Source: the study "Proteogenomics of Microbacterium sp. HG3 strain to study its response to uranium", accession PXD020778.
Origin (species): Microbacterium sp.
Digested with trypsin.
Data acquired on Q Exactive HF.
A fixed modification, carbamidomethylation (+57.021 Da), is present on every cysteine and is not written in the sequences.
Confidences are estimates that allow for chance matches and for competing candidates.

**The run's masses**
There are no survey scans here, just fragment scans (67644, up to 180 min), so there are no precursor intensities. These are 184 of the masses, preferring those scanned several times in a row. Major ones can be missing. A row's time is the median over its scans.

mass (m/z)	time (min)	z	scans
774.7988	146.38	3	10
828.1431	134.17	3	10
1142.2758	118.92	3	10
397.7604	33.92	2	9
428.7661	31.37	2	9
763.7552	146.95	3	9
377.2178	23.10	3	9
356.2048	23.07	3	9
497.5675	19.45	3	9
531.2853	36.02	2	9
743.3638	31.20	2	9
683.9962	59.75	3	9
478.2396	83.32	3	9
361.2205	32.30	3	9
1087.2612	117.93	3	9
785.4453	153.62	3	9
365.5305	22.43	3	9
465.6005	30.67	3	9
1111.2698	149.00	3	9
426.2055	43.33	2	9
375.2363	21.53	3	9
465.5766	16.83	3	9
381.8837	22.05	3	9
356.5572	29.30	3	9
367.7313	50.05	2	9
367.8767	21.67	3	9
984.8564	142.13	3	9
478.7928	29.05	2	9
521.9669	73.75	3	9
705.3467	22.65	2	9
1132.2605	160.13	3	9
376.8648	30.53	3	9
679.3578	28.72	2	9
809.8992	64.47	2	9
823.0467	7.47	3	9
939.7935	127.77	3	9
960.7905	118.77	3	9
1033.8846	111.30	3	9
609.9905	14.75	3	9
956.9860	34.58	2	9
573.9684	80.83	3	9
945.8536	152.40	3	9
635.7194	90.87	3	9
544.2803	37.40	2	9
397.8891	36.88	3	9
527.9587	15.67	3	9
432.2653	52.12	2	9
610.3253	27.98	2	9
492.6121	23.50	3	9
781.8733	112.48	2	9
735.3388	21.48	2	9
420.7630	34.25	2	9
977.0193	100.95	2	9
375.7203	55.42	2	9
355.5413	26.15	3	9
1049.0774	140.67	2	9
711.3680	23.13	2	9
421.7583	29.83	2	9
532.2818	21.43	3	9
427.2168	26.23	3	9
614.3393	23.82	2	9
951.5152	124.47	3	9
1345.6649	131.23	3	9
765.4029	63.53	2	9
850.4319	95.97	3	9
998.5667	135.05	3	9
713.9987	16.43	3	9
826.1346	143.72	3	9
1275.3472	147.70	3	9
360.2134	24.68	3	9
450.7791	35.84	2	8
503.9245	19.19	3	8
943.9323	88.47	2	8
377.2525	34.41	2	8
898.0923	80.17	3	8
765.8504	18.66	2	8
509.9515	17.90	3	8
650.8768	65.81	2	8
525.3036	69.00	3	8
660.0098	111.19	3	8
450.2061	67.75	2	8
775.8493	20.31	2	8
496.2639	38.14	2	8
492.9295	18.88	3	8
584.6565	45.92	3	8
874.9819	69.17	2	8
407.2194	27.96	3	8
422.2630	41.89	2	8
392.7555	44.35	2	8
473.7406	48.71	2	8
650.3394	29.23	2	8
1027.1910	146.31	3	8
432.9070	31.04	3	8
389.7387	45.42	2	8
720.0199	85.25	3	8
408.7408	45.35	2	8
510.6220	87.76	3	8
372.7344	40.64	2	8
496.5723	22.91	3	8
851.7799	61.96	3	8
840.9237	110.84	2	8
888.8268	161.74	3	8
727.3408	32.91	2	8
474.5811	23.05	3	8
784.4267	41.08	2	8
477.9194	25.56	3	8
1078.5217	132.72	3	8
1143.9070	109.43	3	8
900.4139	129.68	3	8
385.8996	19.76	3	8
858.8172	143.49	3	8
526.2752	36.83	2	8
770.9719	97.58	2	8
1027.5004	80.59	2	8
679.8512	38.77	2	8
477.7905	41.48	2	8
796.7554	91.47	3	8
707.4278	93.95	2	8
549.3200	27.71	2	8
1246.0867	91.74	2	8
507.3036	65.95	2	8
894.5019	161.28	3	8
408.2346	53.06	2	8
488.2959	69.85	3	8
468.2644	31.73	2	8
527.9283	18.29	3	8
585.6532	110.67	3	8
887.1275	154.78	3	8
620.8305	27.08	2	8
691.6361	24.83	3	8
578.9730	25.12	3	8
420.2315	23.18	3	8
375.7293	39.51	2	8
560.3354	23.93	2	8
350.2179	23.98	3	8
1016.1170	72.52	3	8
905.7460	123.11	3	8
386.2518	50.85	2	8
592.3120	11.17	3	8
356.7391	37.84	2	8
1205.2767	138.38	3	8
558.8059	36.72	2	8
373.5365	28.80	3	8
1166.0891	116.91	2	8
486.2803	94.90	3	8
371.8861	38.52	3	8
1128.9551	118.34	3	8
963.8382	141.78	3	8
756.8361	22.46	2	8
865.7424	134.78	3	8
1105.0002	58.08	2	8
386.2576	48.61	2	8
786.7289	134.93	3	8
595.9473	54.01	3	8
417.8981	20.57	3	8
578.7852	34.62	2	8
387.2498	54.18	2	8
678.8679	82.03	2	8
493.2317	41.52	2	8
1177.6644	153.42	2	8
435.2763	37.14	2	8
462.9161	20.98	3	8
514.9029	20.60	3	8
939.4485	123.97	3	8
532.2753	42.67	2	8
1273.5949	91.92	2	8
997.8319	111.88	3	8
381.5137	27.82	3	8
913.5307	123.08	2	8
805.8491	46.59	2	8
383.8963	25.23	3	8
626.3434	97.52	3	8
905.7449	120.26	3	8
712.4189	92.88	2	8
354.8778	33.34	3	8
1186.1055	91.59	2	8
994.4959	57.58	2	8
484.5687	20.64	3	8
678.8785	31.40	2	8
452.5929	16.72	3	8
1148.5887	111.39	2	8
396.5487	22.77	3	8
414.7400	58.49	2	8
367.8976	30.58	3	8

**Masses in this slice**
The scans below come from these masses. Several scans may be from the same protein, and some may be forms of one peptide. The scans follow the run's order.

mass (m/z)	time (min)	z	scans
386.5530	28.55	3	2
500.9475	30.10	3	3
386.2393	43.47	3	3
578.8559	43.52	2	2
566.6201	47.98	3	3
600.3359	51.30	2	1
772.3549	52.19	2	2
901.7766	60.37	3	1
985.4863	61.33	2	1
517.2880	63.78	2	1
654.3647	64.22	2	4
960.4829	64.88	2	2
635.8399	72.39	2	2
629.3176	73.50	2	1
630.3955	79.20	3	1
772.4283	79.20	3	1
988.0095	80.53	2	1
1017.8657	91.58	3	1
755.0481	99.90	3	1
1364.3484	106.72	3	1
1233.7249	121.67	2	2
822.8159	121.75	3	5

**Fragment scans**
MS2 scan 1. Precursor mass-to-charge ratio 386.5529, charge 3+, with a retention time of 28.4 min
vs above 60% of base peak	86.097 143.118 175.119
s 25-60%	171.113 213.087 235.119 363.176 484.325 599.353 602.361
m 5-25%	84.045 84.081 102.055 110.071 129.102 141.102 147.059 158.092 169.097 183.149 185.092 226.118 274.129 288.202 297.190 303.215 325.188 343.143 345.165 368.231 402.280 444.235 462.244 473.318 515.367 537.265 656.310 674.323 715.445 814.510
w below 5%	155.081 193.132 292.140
Plausible peptides: {"HPGAVPDVPLR": 0.99}
Annotated peaks: 86.097 [imm L/I], 110.071 [imm H], 143.118 [internal AV-CO], 155.081 [internal PG], 158.092 [y_1-NH3], 171.113 [internal AV], 175.119 [y_1], 185.092 [internal PD-CO], 193.132 [y_3 2+], 213.087 [internal PD], 226.118 [internal PGA], 235.119 [b_2], 274.129 [b_3-H2O], 288.202 [y_2], 292.140 [b_3], 325.188 [internal PGAV], 345.165 [b_4-H2O], 363.176 [b_4], 368.231 [y_3-NH3], 444.235 [b_5-H2O], 462.244 [b_5], 484.325 [y_4], 537.265 [internal PGAVPD], 599.353 [y_5], 656.310 [b_7-H2O], 674.323 [b_7]

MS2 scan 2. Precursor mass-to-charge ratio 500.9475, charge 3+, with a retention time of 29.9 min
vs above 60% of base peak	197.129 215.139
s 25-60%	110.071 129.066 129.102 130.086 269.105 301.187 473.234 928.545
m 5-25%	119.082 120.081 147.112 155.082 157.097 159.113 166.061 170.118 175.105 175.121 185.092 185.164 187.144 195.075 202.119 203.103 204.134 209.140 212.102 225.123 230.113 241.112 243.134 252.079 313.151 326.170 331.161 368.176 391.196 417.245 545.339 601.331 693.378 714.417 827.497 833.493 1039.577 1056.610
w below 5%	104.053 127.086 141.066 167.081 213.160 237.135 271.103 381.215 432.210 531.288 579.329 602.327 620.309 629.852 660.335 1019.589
Plausible peptides: {"EITTQTLIKGDGPK": 0.98}
Annotated peaks: 129.102 [y_1-H2O], 130.086 [y_1-NH3], 147.112 [y_1], 215.139 [a_2], 225.123 [b_2-H2O], 243.134 [b_2], 301.187 [y_3], 313.151 [internal TTQ-H2O], 326.170 [b_3-H2O], 331.161 [internal TTQ], 432.210 [internal TTQT], 473.234 [y_5], 579.329 [y_11 2+], 601.331 [y_6], 629.852 [y_12 2+], 714.417 [y_7], 827.497 [y_8], 928.545 [y_9], 1039.577 [y_10-NH3], 1056.610 [y_10]

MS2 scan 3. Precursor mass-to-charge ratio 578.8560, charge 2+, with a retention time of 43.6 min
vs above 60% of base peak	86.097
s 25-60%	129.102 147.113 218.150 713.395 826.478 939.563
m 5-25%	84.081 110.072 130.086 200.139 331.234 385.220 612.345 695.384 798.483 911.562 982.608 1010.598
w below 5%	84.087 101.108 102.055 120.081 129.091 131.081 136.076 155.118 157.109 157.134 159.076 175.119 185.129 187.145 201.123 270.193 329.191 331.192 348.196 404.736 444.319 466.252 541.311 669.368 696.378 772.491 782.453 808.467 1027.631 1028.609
Plausible peptides: {"RLDGVATILAK": 0.99}
Annotated peaks: 84.081 [imm K-NH3], 86.097 [imm L/I], 101.108 [imm K], 129.102 [y_1-H2O], 130.086 [y_1-NH3], 147.113 [y_1], 157.134 [internal LA-CO], 185.129 [internal LA], 200.139 [y_2-H2O], 201.123 [y_2-NH3], 218.150 [y_2], 270.193 [b_2], 331.234 [y_3], 348.196 [b_7-H2O 2+], 385.220 [b_3], 404.736 [b_8-H2O 2+], 444.319 [y_4], 541.311 [b_5], 612.345 [b_6], 695.384 [b_7-H2O], 713.395 [b_7], 772.491 [y_8], 798.483 [a_8], 808.467 [b_8-H2O], 826.478 [b_8], 911.562 [a_9], 939.563 [b_9], 982.608 [a_10], 1010.598 [b_10]

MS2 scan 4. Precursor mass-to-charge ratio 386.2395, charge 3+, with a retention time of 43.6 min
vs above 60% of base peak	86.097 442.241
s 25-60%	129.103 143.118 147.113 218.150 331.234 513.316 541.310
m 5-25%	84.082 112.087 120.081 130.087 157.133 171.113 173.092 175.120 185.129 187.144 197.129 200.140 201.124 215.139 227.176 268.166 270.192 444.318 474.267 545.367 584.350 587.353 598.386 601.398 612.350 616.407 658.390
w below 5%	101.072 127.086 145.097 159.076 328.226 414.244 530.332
Same neutral mass as scan 3, in a different charge state and at about the same time. The peaks in common include that scan's b_2, b_5, b_6, y_1, y_2, y_3 and y_4.
Plausible peptides: {"RLDGVATILAK": 0.99}
Annotated peaks: 84.082 [imm K-NH3], 86.097 [imm L/I], 112.087 [imm R-NH3], 127.086 [b_2-NH3 2+], 129.103 [y_1-H2O], 130.087 [y_1-NH3], 143.118 [internal VA-CO], 145.097 [internal AT-CO], 147.113 [y_1], 157.133 [internal LA-CO], 171.113 [internal VA], 173.092 [internal AT], 185.129 [internal LA], 187.144 [internal TI-CO], 197.129 [internal TI-H2O], 200.140 [y_2-H2O], 201.124 [y_2-NH3], 215.139 [internal TI], 218.150 [y_2], 227.176 [internal IL], 270.192 [b_2], 328.226 [internal TIL], 331.234 [y_3], 414.244 [a_4], 442.241 [b_4], 444.318 [y_4], 513.316 [a_5], 541.310 [b_5], 545.367 [y_5], 584.350 [a_6], 598.386 [y_6-H2O], 612.350 [b_6], 616.407 [y_6]

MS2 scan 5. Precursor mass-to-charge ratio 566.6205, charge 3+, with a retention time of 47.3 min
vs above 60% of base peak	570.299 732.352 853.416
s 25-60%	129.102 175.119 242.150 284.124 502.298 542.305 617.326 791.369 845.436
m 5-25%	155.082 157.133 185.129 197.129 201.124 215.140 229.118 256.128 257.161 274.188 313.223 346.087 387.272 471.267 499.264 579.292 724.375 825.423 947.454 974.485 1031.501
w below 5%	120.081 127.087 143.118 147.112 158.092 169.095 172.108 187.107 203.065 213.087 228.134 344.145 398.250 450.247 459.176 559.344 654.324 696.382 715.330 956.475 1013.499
Plausible peptides: {"GDRGLAPGEIDDDIVR": 0.99}
Annotated peaks: 127.087 [internal PG-CO], 155.082 [internal PG], 157.133 [internal LA-CO], 158.092 [y_1-NH3], 169.095 [internal AP], 175.119 [y_1], 185.129 [internal LA], 201.124 [internal ID-CO], 229.118 [internal ID], 242.150 [internal GLA], 257.161 [y_2-NH3], 274.188 [y_2], 284.124 [internal PGE], 344.145 [internal IDD], 346.087 [internal DDD], 387.272 [y_3], 398.250 [internal RGLA], 459.176 [internal IDDD], 471.267 [a_5], 499.264 [b_5], 502.298 [y_4], 542.305 [a_6], 570.299 [b_6], 617.326 [y_5], 696.382 [a_8], 715.330 [y_6-NH3], 724.375 [b_8], 732.352 [y_6], 825.423 [a_9], 845.436 [y_7], 853.416 [b_9], 956.475 [y_8-H2O], 974.485 [y_8], 1013.499 [y_9-H2O], 1031.501 [y_9]

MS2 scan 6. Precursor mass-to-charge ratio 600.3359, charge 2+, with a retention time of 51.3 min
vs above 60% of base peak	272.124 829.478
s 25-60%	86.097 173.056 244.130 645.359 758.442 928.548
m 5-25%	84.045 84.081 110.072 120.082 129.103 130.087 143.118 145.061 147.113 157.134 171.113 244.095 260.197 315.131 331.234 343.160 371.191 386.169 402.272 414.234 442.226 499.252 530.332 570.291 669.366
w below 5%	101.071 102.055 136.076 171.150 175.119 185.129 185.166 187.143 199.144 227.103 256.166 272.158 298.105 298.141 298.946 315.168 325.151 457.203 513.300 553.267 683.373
Plausible peptides: {"DGVVAIDQAAIK": 0.99}
Annotated peaks: 84.045 [imm Q-NH3], 84.081 [imm K-NH3], 86.097 [imm L/I], 101.071 [imm Q], 129.103 [y_1-H2O], 130.087 [y_1-NH3], 143.118 [internal VA-CO], 145.061 [a_2], 147.113 [y_1], 157.134 [internal AI-CO], 171.113 [internal VA], 171.150 [internal VV-CO], 173.056 [b_2], 185.129 [internal AI], 199.144 [internal VV], 244.095 [internal DQ], 244.130 [a_3], 256.166 [internal GVV], 260.197 [y_2], 272.124 [b_3], 315.131 [internal DQA], 331.234 [y_3], 371.191 [b_4], 386.169 [internal DQAA], 402.272 [y_4], 414.234 [a_5], 442.226 [b_5], 513.300 [y_5-NH3], 530.332 [y_5], 645.359 [y_6], 758.442 [y_7], 829.478 [y_8], 928.548 [y_9]

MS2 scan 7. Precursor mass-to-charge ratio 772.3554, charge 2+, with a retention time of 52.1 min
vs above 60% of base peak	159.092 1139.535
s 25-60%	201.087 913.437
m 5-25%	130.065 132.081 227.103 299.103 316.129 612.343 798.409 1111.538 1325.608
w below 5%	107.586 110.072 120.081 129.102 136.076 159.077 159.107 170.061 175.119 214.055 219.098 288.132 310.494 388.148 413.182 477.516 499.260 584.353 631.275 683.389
Plausible peptides: {"RSPASIADDPEWEA": 0.99}
Annotated peaks: 159.077 [internal AS], 159.092 [imm W], 201.087 [y_2-H2O], 219.098 [y_2], 227.103 [internal PE], 288.132 [internal EW-CO], 316.129 [internal EW], 413.182 [internal PEW], 499.260 [b_5], 584.353 [a_6], 612.343 [b_6], 631.275 [y_5], 683.389 [b_7], 798.409 [b_8], 913.437 [b_9], 1111.538 [a_11], 1139.535 [b_11], 1325.608 [b_12]

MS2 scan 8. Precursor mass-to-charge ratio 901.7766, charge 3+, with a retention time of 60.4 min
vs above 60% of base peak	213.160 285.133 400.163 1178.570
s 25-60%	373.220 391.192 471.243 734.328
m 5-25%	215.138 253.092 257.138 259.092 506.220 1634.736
Plausible peptides: {"VIEEIGKYHPTEEPSFIEVDSER": 0.90}
Annotated peaks: 213.160 [b_2], 259.092 [internal EE], 391.192 [y_3], 471.243 [b_4], 506.220 [y_4], 734.328 [y_6], 1178.570 [y_10], 1634.736 [y_14]

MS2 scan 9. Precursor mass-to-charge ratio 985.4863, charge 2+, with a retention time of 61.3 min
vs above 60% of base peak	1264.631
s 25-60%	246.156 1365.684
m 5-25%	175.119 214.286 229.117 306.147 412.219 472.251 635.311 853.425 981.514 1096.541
Plausible peptides: {"LDATGFTPADKAFYPEAR": 0.99}
Annotated peaks: 175.119 [y_1], 229.117 [b_2], 246.156 [y_2], 306.147 [internal TGF], 412.219 [internal PADK], 472.251 [y_4], 635.311 [y_5], 853.425 [y_7], 981.514 [y_8], 1096.541 [y_9], 1264.631 [y_11], 1365.684 [y_12]

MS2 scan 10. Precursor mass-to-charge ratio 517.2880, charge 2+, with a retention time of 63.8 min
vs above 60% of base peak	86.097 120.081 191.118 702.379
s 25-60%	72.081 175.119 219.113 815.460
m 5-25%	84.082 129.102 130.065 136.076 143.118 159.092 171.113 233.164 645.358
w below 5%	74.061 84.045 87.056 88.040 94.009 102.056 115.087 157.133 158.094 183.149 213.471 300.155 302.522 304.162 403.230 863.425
Plausible peptides: {"AFLGELVER": 0.99}
Annotated peaks: 72.081 [imm V], 84.045 [imm E-H2O], 86.097 [imm L/I], 102.056 [imm E], 120.081 [imm F], 143.118 [internal LG-CO], 158.094 [y_1-NH3], 171.113 [internal LG], 175.119 [y_1], 191.118 [a_2], 219.113 [b_2], 300.155 [internal LGE], 304.162 [y_2], 403.230 [y_3], 645.358 [y_5], 702.379 [y_6], 815.460 [y_7]

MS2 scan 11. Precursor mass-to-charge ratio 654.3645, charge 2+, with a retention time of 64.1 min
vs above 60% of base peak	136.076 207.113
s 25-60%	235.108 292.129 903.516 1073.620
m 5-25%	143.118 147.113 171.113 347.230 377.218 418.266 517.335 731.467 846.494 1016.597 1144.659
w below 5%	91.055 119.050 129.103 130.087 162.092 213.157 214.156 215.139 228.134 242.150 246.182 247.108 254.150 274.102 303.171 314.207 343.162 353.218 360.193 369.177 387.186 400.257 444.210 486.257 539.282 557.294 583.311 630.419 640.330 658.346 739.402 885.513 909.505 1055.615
Plausible peptides: {"YAGLGDTIVATVK": 0.99}
Annotated peaks: 129.103 [y_1-H2O], 130.087 [y_1-NH3], 136.076 [imm Y], 143.118 [internal GL-CO], 147.113 [y_1], 171.113 [internal GL], 207.113 [a_2], 215.139 [internal TI], 228.134 [internal GLG], 235.108 [b_2], 242.150 [internal AGL], 246.182 [y_2], 274.102 [internal GDT], 292.129 [b_3], 314.207 [internal TIV], 343.162 [internal GLGD], 347.230 [y_3], 387.186 [internal LGDT], 400.257 [y_4-H2O], 418.266 [y_4], 517.335 [y_5], 630.419 [y_6], 731.467 [y_7], 846.494 [y_8], 903.516 [y_9], 1016.597 [y_10], 1055.615 [y_11-H2O], 1073.620 [y_11], 1144.659 [y_12]

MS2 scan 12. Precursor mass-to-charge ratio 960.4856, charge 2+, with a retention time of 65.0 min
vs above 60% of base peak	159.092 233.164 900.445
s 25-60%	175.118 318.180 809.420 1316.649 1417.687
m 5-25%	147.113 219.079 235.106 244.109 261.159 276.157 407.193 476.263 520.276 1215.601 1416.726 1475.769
Plausible peptides: {"FLGWTTGEKPGPELMEK": 0.99}
Annotated peaks: 147.113 [y_1], 159.092 [imm W], 233.164 [a_2], 244.109 [internal GW], 261.159 [b_2], 276.157 [y_2], 318.180 [b_3], 407.193 [y_3], 520.276 [y_4], 900.445 [y_8]

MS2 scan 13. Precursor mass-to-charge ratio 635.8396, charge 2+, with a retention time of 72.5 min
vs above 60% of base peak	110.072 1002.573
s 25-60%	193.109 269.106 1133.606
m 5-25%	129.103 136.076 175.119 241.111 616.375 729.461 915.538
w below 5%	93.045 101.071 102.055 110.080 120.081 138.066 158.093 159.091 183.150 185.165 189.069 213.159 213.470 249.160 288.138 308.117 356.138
Plausible peptides: {"HMSWLASIGLR": 0.99}
Annotated peaks: 110.072 [imm H], 158.093 [y_1-NH3], 159.091 [imm W], 175.119 [y_1], 241.111 [a_2], 269.106 [b_2], 356.138 [b_3], 616.375 [y_6], 729.461 [y_7], 915.538 [y_8], 1002.573 [y_9], 1133.606 [y_10]

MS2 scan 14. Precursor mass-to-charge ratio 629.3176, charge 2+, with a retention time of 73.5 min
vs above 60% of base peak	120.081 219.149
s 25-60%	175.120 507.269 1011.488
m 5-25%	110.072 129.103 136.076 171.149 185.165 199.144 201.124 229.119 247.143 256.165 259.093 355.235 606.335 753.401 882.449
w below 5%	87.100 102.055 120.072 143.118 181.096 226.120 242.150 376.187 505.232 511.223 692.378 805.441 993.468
Plausible peptides: {"FVEEFVGQFR": 0.99}
Annotated peaks: 102.055 [imm E], 120.081 [imm F], 175.120 [y_1], 201.124 [internal VE-CO], 219.149 [a_2], 229.119 [internal VE], 247.143 [b_2], 259.093 [internal EE], 376.187 [b_3], 505.232 [b_4], 507.269 [y_4], 606.335 [y_5], 753.401 [y_6], 882.449 [y_7], 993.468 [y_8-H2O], 1011.488 [y_8]

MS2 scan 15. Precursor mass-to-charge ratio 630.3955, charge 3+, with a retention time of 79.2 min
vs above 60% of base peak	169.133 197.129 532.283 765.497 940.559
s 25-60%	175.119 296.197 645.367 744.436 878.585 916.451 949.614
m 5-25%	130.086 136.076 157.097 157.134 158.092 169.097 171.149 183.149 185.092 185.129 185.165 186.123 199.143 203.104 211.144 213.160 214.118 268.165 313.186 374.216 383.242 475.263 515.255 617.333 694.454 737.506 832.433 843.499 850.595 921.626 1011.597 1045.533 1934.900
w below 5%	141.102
Plausible peptides: {"LRTLPLAIAPVVIGTGAAR": 0.99}
Annotated peaks: 141.102 [internal AP-CO], 157.134 [internal LA-CO], 158.092 [y_1-NH3], 169.097 [internal AP], 169.133 [internal PV-CO], 171.149 [internal VV-CO], 175.119 [y_1], 183.149 [internal LP-CO], 185.129 [internal LA], 185.165 [internal VI-CO], 186.123 [b_3 2+], 197.129 [internal PV], 199.143 [internal VV], 211.144 [internal LP], 213.160 [internal VI], 268.165 [internal APV], 296.197 [internal PVV], 374.216 [y_4], 475.263 [y_5], 515.255 [y_6-NH3], 532.283 [y_6], 645.367 [y_7], 694.454 [b_6], 737.506 [a_7], 744.436 [y_8], 765.497 [b_7], 843.499 [y_9], 878.585 [b_8], 921.626 [a_9], 940.559 [y_10], 949.614 [b_9], 1011.597 [y_11]

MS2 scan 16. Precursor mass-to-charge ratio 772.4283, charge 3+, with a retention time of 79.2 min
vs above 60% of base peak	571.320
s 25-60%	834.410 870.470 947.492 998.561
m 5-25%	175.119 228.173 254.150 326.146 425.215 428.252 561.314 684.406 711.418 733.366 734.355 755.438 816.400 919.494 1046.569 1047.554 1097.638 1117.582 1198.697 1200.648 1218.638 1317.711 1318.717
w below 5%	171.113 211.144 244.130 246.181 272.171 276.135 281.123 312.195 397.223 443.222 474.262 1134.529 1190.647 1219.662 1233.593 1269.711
Plausible peptides: {"RYAGLGDTIVATVKDAIPGGNVK": 0.99}
Annotated peaks: 171.113 [internal GL], 211.144 [internal IP], 244.130 [internal KD], 246.181 [y_2], 326.146 [internal PGGN], 425.215 [internal PGGNV], 428.252 [internal KDAI], 474.262 [y_5], 561.314 [b_5], 571.320 [y_6], 684.406 [y_7], 733.366 [b_7], 755.438 [y_8], 816.400 [b_8-H2O], 834.410 [b_8], 870.470 [y_9], 919.494 [a_9], 947.492 [b_9], 998.561 [y_10], 1046.569 [b_10], 1097.638 [y_11], 1117.582 [b_11], 1190.647 [a_12], 1198.697 [y_12], 1200.648 [b_12-H2O], 1218.638 [b_12], 1269.711 [y_13], 1317.711 [b_13], 1318.717 [b_13 M+1]

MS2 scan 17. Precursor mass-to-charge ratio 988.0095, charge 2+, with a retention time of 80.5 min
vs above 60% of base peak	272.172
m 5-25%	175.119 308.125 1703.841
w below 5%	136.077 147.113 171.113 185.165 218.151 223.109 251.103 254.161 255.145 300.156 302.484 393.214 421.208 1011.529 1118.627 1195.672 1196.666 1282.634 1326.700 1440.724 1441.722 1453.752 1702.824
Plausible peptides: {"GLGSFGSRSVITFGSYSPR": 0.60, "anything else": 0.40}
Annotated peaks: 136.077 [imm Y], 171.113 [b_2], 175.119 [y_1], 223.109 [internal SY-CO], 251.103 [internal SY], 254.161 [y_2-H2O], 255.145 [y_2-NH3], 272.172 [y_2], 308.125 [internal GSY], 1453.752 [b_15], 1703.841 [b_17]

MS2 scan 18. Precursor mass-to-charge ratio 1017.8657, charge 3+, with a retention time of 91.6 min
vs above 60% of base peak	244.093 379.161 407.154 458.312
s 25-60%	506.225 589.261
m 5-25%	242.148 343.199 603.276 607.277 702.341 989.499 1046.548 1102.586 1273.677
Plausible peptides: {"DAGYVTIQILPVDEETNAAPRPQDLVAR": 0.90}
Annotated peaks: 242.148 [internal IQ], 244.093 [b_3], 343.199 [internal TIQ], 379.161 [a_4], 407.154 [b_4], 458.312 [y_4], 506.225 [b_5], 589.261 [b_6-H2O], 607.277 [b_6], 702.341 [b_7-H2O], 989.499 [y_18 2+], 1102.586 [y_20 2+], 1273.677 [y_23 2+]

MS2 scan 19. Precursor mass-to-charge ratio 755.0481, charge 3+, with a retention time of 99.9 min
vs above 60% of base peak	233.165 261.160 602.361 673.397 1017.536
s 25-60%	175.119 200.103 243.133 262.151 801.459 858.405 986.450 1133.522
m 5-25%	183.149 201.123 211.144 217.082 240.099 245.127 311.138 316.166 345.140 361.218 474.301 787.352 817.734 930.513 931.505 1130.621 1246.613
Plausible peptides: {"EGDRESLAQFLSEQAGALVSR": 0.99}
Annotated peaks: 175.119 [y_1], 200.103 [internal AQ], 201.123 [internal SL], 217.082 [internal ES], 233.165 [internal FL-CO], 245.127 [y_2-NH3], 261.160 [internal FL], 262.151 [y_2], 345.140 [internal SEQ], 361.218 [y_3], 474.301 [y_4], 602.361 [y_6], 673.397 [y_7], 787.352 [b_7], 801.459 [y_8], 858.405 [b_8], 930.513 [y_9], 986.450 [b_9], 1017.536 [y_10], 1130.621 [y_11], 1133.522 [b_10], 1246.613 [b_11]

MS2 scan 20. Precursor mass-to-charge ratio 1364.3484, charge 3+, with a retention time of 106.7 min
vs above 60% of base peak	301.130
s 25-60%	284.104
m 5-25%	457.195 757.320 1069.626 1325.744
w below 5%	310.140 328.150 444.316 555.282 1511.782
Plausible peptides: {"YHPTEEPSFIEVDSERAQYWLSVGAQPTEQVAAILK via the M+2 peak": 0.55, "anything else": 0.45}
Annotated peaks: 301.130 [b_2], 310.140 [internal PTE-H2O], 328.150 [internal PTE], 444.316 [y_4], 457.195 [internal PTEE], 757.320 [b_6], 1069.626 [y_10], 1325.744 [y_13]

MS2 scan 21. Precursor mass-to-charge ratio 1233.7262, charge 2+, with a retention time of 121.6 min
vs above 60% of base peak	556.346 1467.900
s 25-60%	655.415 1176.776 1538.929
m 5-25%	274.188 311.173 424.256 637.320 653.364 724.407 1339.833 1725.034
Plausible peptides: {"TAQSVLAASVAGAYPLLVVVPNVVK": 0.90}
Annotated peaks: 311.173 [internal VPN], 556.346 [y_5], 653.364 [b_7-H2O], 655.415 [y_6], 724.407 [b_8-H2O], 1176.776 [y_11], 1339.833 [y_12], 1467.900 [y_14], 1538.929 [y_15], 1725.034 [y_17]

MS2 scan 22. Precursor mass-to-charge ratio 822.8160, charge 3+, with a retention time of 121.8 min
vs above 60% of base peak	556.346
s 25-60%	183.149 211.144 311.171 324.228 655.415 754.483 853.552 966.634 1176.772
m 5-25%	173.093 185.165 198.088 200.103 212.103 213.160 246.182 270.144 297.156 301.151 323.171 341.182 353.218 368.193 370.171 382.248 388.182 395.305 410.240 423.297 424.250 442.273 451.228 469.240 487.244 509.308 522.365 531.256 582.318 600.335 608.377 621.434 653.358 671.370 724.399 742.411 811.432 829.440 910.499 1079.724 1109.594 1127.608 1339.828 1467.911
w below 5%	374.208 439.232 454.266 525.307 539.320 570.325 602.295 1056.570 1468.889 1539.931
Same neutral mass as scan 21, in a different charge state and at about the same time. Shared peaks include that scan's y_5, y_6, y_11 and y_12.
Plausible peptides: {"TAQSVLAASVAGAYPLLVVVPNVVK": 0.99}
Annotated peaks: 173.093 [b_2], 183.149 [internal PL-CO], 185.165 [internal VL-CO], 200.103 [internal AQ], 211.144 [internal PL], 212.103 [internal PN], 213.160 [internal VL], 246.182 [y_2], 301.151 [b_3], 311.171 [internal VPN], 324.228 [internal PLL], 370.171 [b_4-H2O], 374.208 [internal YPL], 388.182 [b_4], 410.240 [internal VVPN], 423.297 [internal PLLV], 469.240 [b_5-H2O], 522.365 [internal PLLVV], 539.320 [y_5-NH3], 556.346 [y_5], 600.335 [b_6], 621.434 [internal PLLVVV], 653.358 [b_7-H2O], 655.415 [y_6], 671.370 [b_7], 724.399 [b_8-H2O], 742.411 [b_8], 754.483 [y_7], 811.432 [b_9-H2O], 829.440 [b_9], 853.552 [y_8], 910.499 [b_10-H2O], 966.634 [y_9], 1056.570 [b_12], 1079.724 [y_10], 1109.594 [b_13-H2O], 1127.608 [b_13], 1176.772 [y_11], 1339.828 [y_12]

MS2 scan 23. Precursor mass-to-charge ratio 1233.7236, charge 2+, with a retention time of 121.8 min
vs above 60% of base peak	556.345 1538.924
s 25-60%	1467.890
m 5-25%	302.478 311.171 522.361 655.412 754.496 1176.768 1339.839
The same precursor as scan 21 and at about the same time. The peaks in common include scan 21's y_5, y_6, y_11, y_12, y_14 and y_15.
Plausible peptides: {"TAQSVLAASVAGAYPLLVVVPNVVK": 0.90}
Annotated peaks: 311.171 [internal VPN], 522.361 [internal PLLVV], 556.345 [y_5], 655.412 [y_6], 1176.768 [y_11], 1339.839 [y_12], 1467.890 [y_14], 1538.924 [y_15]

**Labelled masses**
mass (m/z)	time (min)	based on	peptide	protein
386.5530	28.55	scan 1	HPGAVPDVPLR	-
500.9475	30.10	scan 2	EITTQTLIKGDGPK	-
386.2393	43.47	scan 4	RLDGVATILAK	DEAD/DEAH box helicase (A0ACD4B272)
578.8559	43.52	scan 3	RLDGVATILAK	DEAD/DEAH box helicase (A0ACD4B272)
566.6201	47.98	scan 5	GDRGLAPGEIDDDIVR	a variant or close relative of DEAD/DEAH box helicase (A0ACD4B272)
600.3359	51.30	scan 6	DGVVAIDQAAIK	-
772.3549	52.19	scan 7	RSPASIADDPEWEA	-
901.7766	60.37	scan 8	VIEEIGKYHPTEEPSFIEVDSER	rpsP
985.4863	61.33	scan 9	LDATGFTPADKAFYPEAR	DEAD/DEAH box helicase (A0ACD4B272)
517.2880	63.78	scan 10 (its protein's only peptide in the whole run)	AFLGELVER	Sensor histidine kinase (A0ACD4B2H0) (rests on one peptide)
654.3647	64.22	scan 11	YAGLGDTIVATVK	rplN
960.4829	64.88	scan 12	FLGWTTGEKPGPELMEK	DEAD/DEAH box helicase (A0ACD4B272)
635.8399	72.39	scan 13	HMSWLASIGLR	DEAD/DEAH box helicase (A0ACD4B272)
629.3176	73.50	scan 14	FVEEFVGQFR	-
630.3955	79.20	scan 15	LRTLPLAIAPVVIGTGAAR	menA
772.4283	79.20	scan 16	RYAGLGDTIVATVKDAIPGGNVK	rplN
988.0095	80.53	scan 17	GLGSFGSRSVITFGSYSPR (uncertain)	-
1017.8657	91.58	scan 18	DAGYVTIQILPVDEETNAAPRPQDLVAR	-
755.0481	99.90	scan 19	EGDRESLAQFLSEQAGALVSR	-
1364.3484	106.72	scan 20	YHPTEEPSFIEVDSERAQYWLSVGAQPTEQVAAILK via the M+2 peak (uncertain)	rpsP, if the peptide is right
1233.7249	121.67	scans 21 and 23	TAQSVLAASVAGAYPLLVVVPNVVK	DEAD/DEAH box helicase (A0ACD4B272)
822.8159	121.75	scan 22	TAQSVLAASVAGAYPLLVVVPNVVK	DEAD/DEAH box helicase (A0ACD4B272)

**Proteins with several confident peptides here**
- Scans 3, 4, 5, 9, 12, 13, 21, 22 and 23: 6 peptides of DEAD/DEAH box helicase (NMQ05_10520, A0ACD4B272, Microbacterium maritypicum) or of its close relatives.
- Scans 11 and 16: 2 peptides of 50S ribosomal protein L14 (rplN, A0ACD4B3V3, Microbacterium maritypicum). These scans cover residues 31-53 of its 122 residues.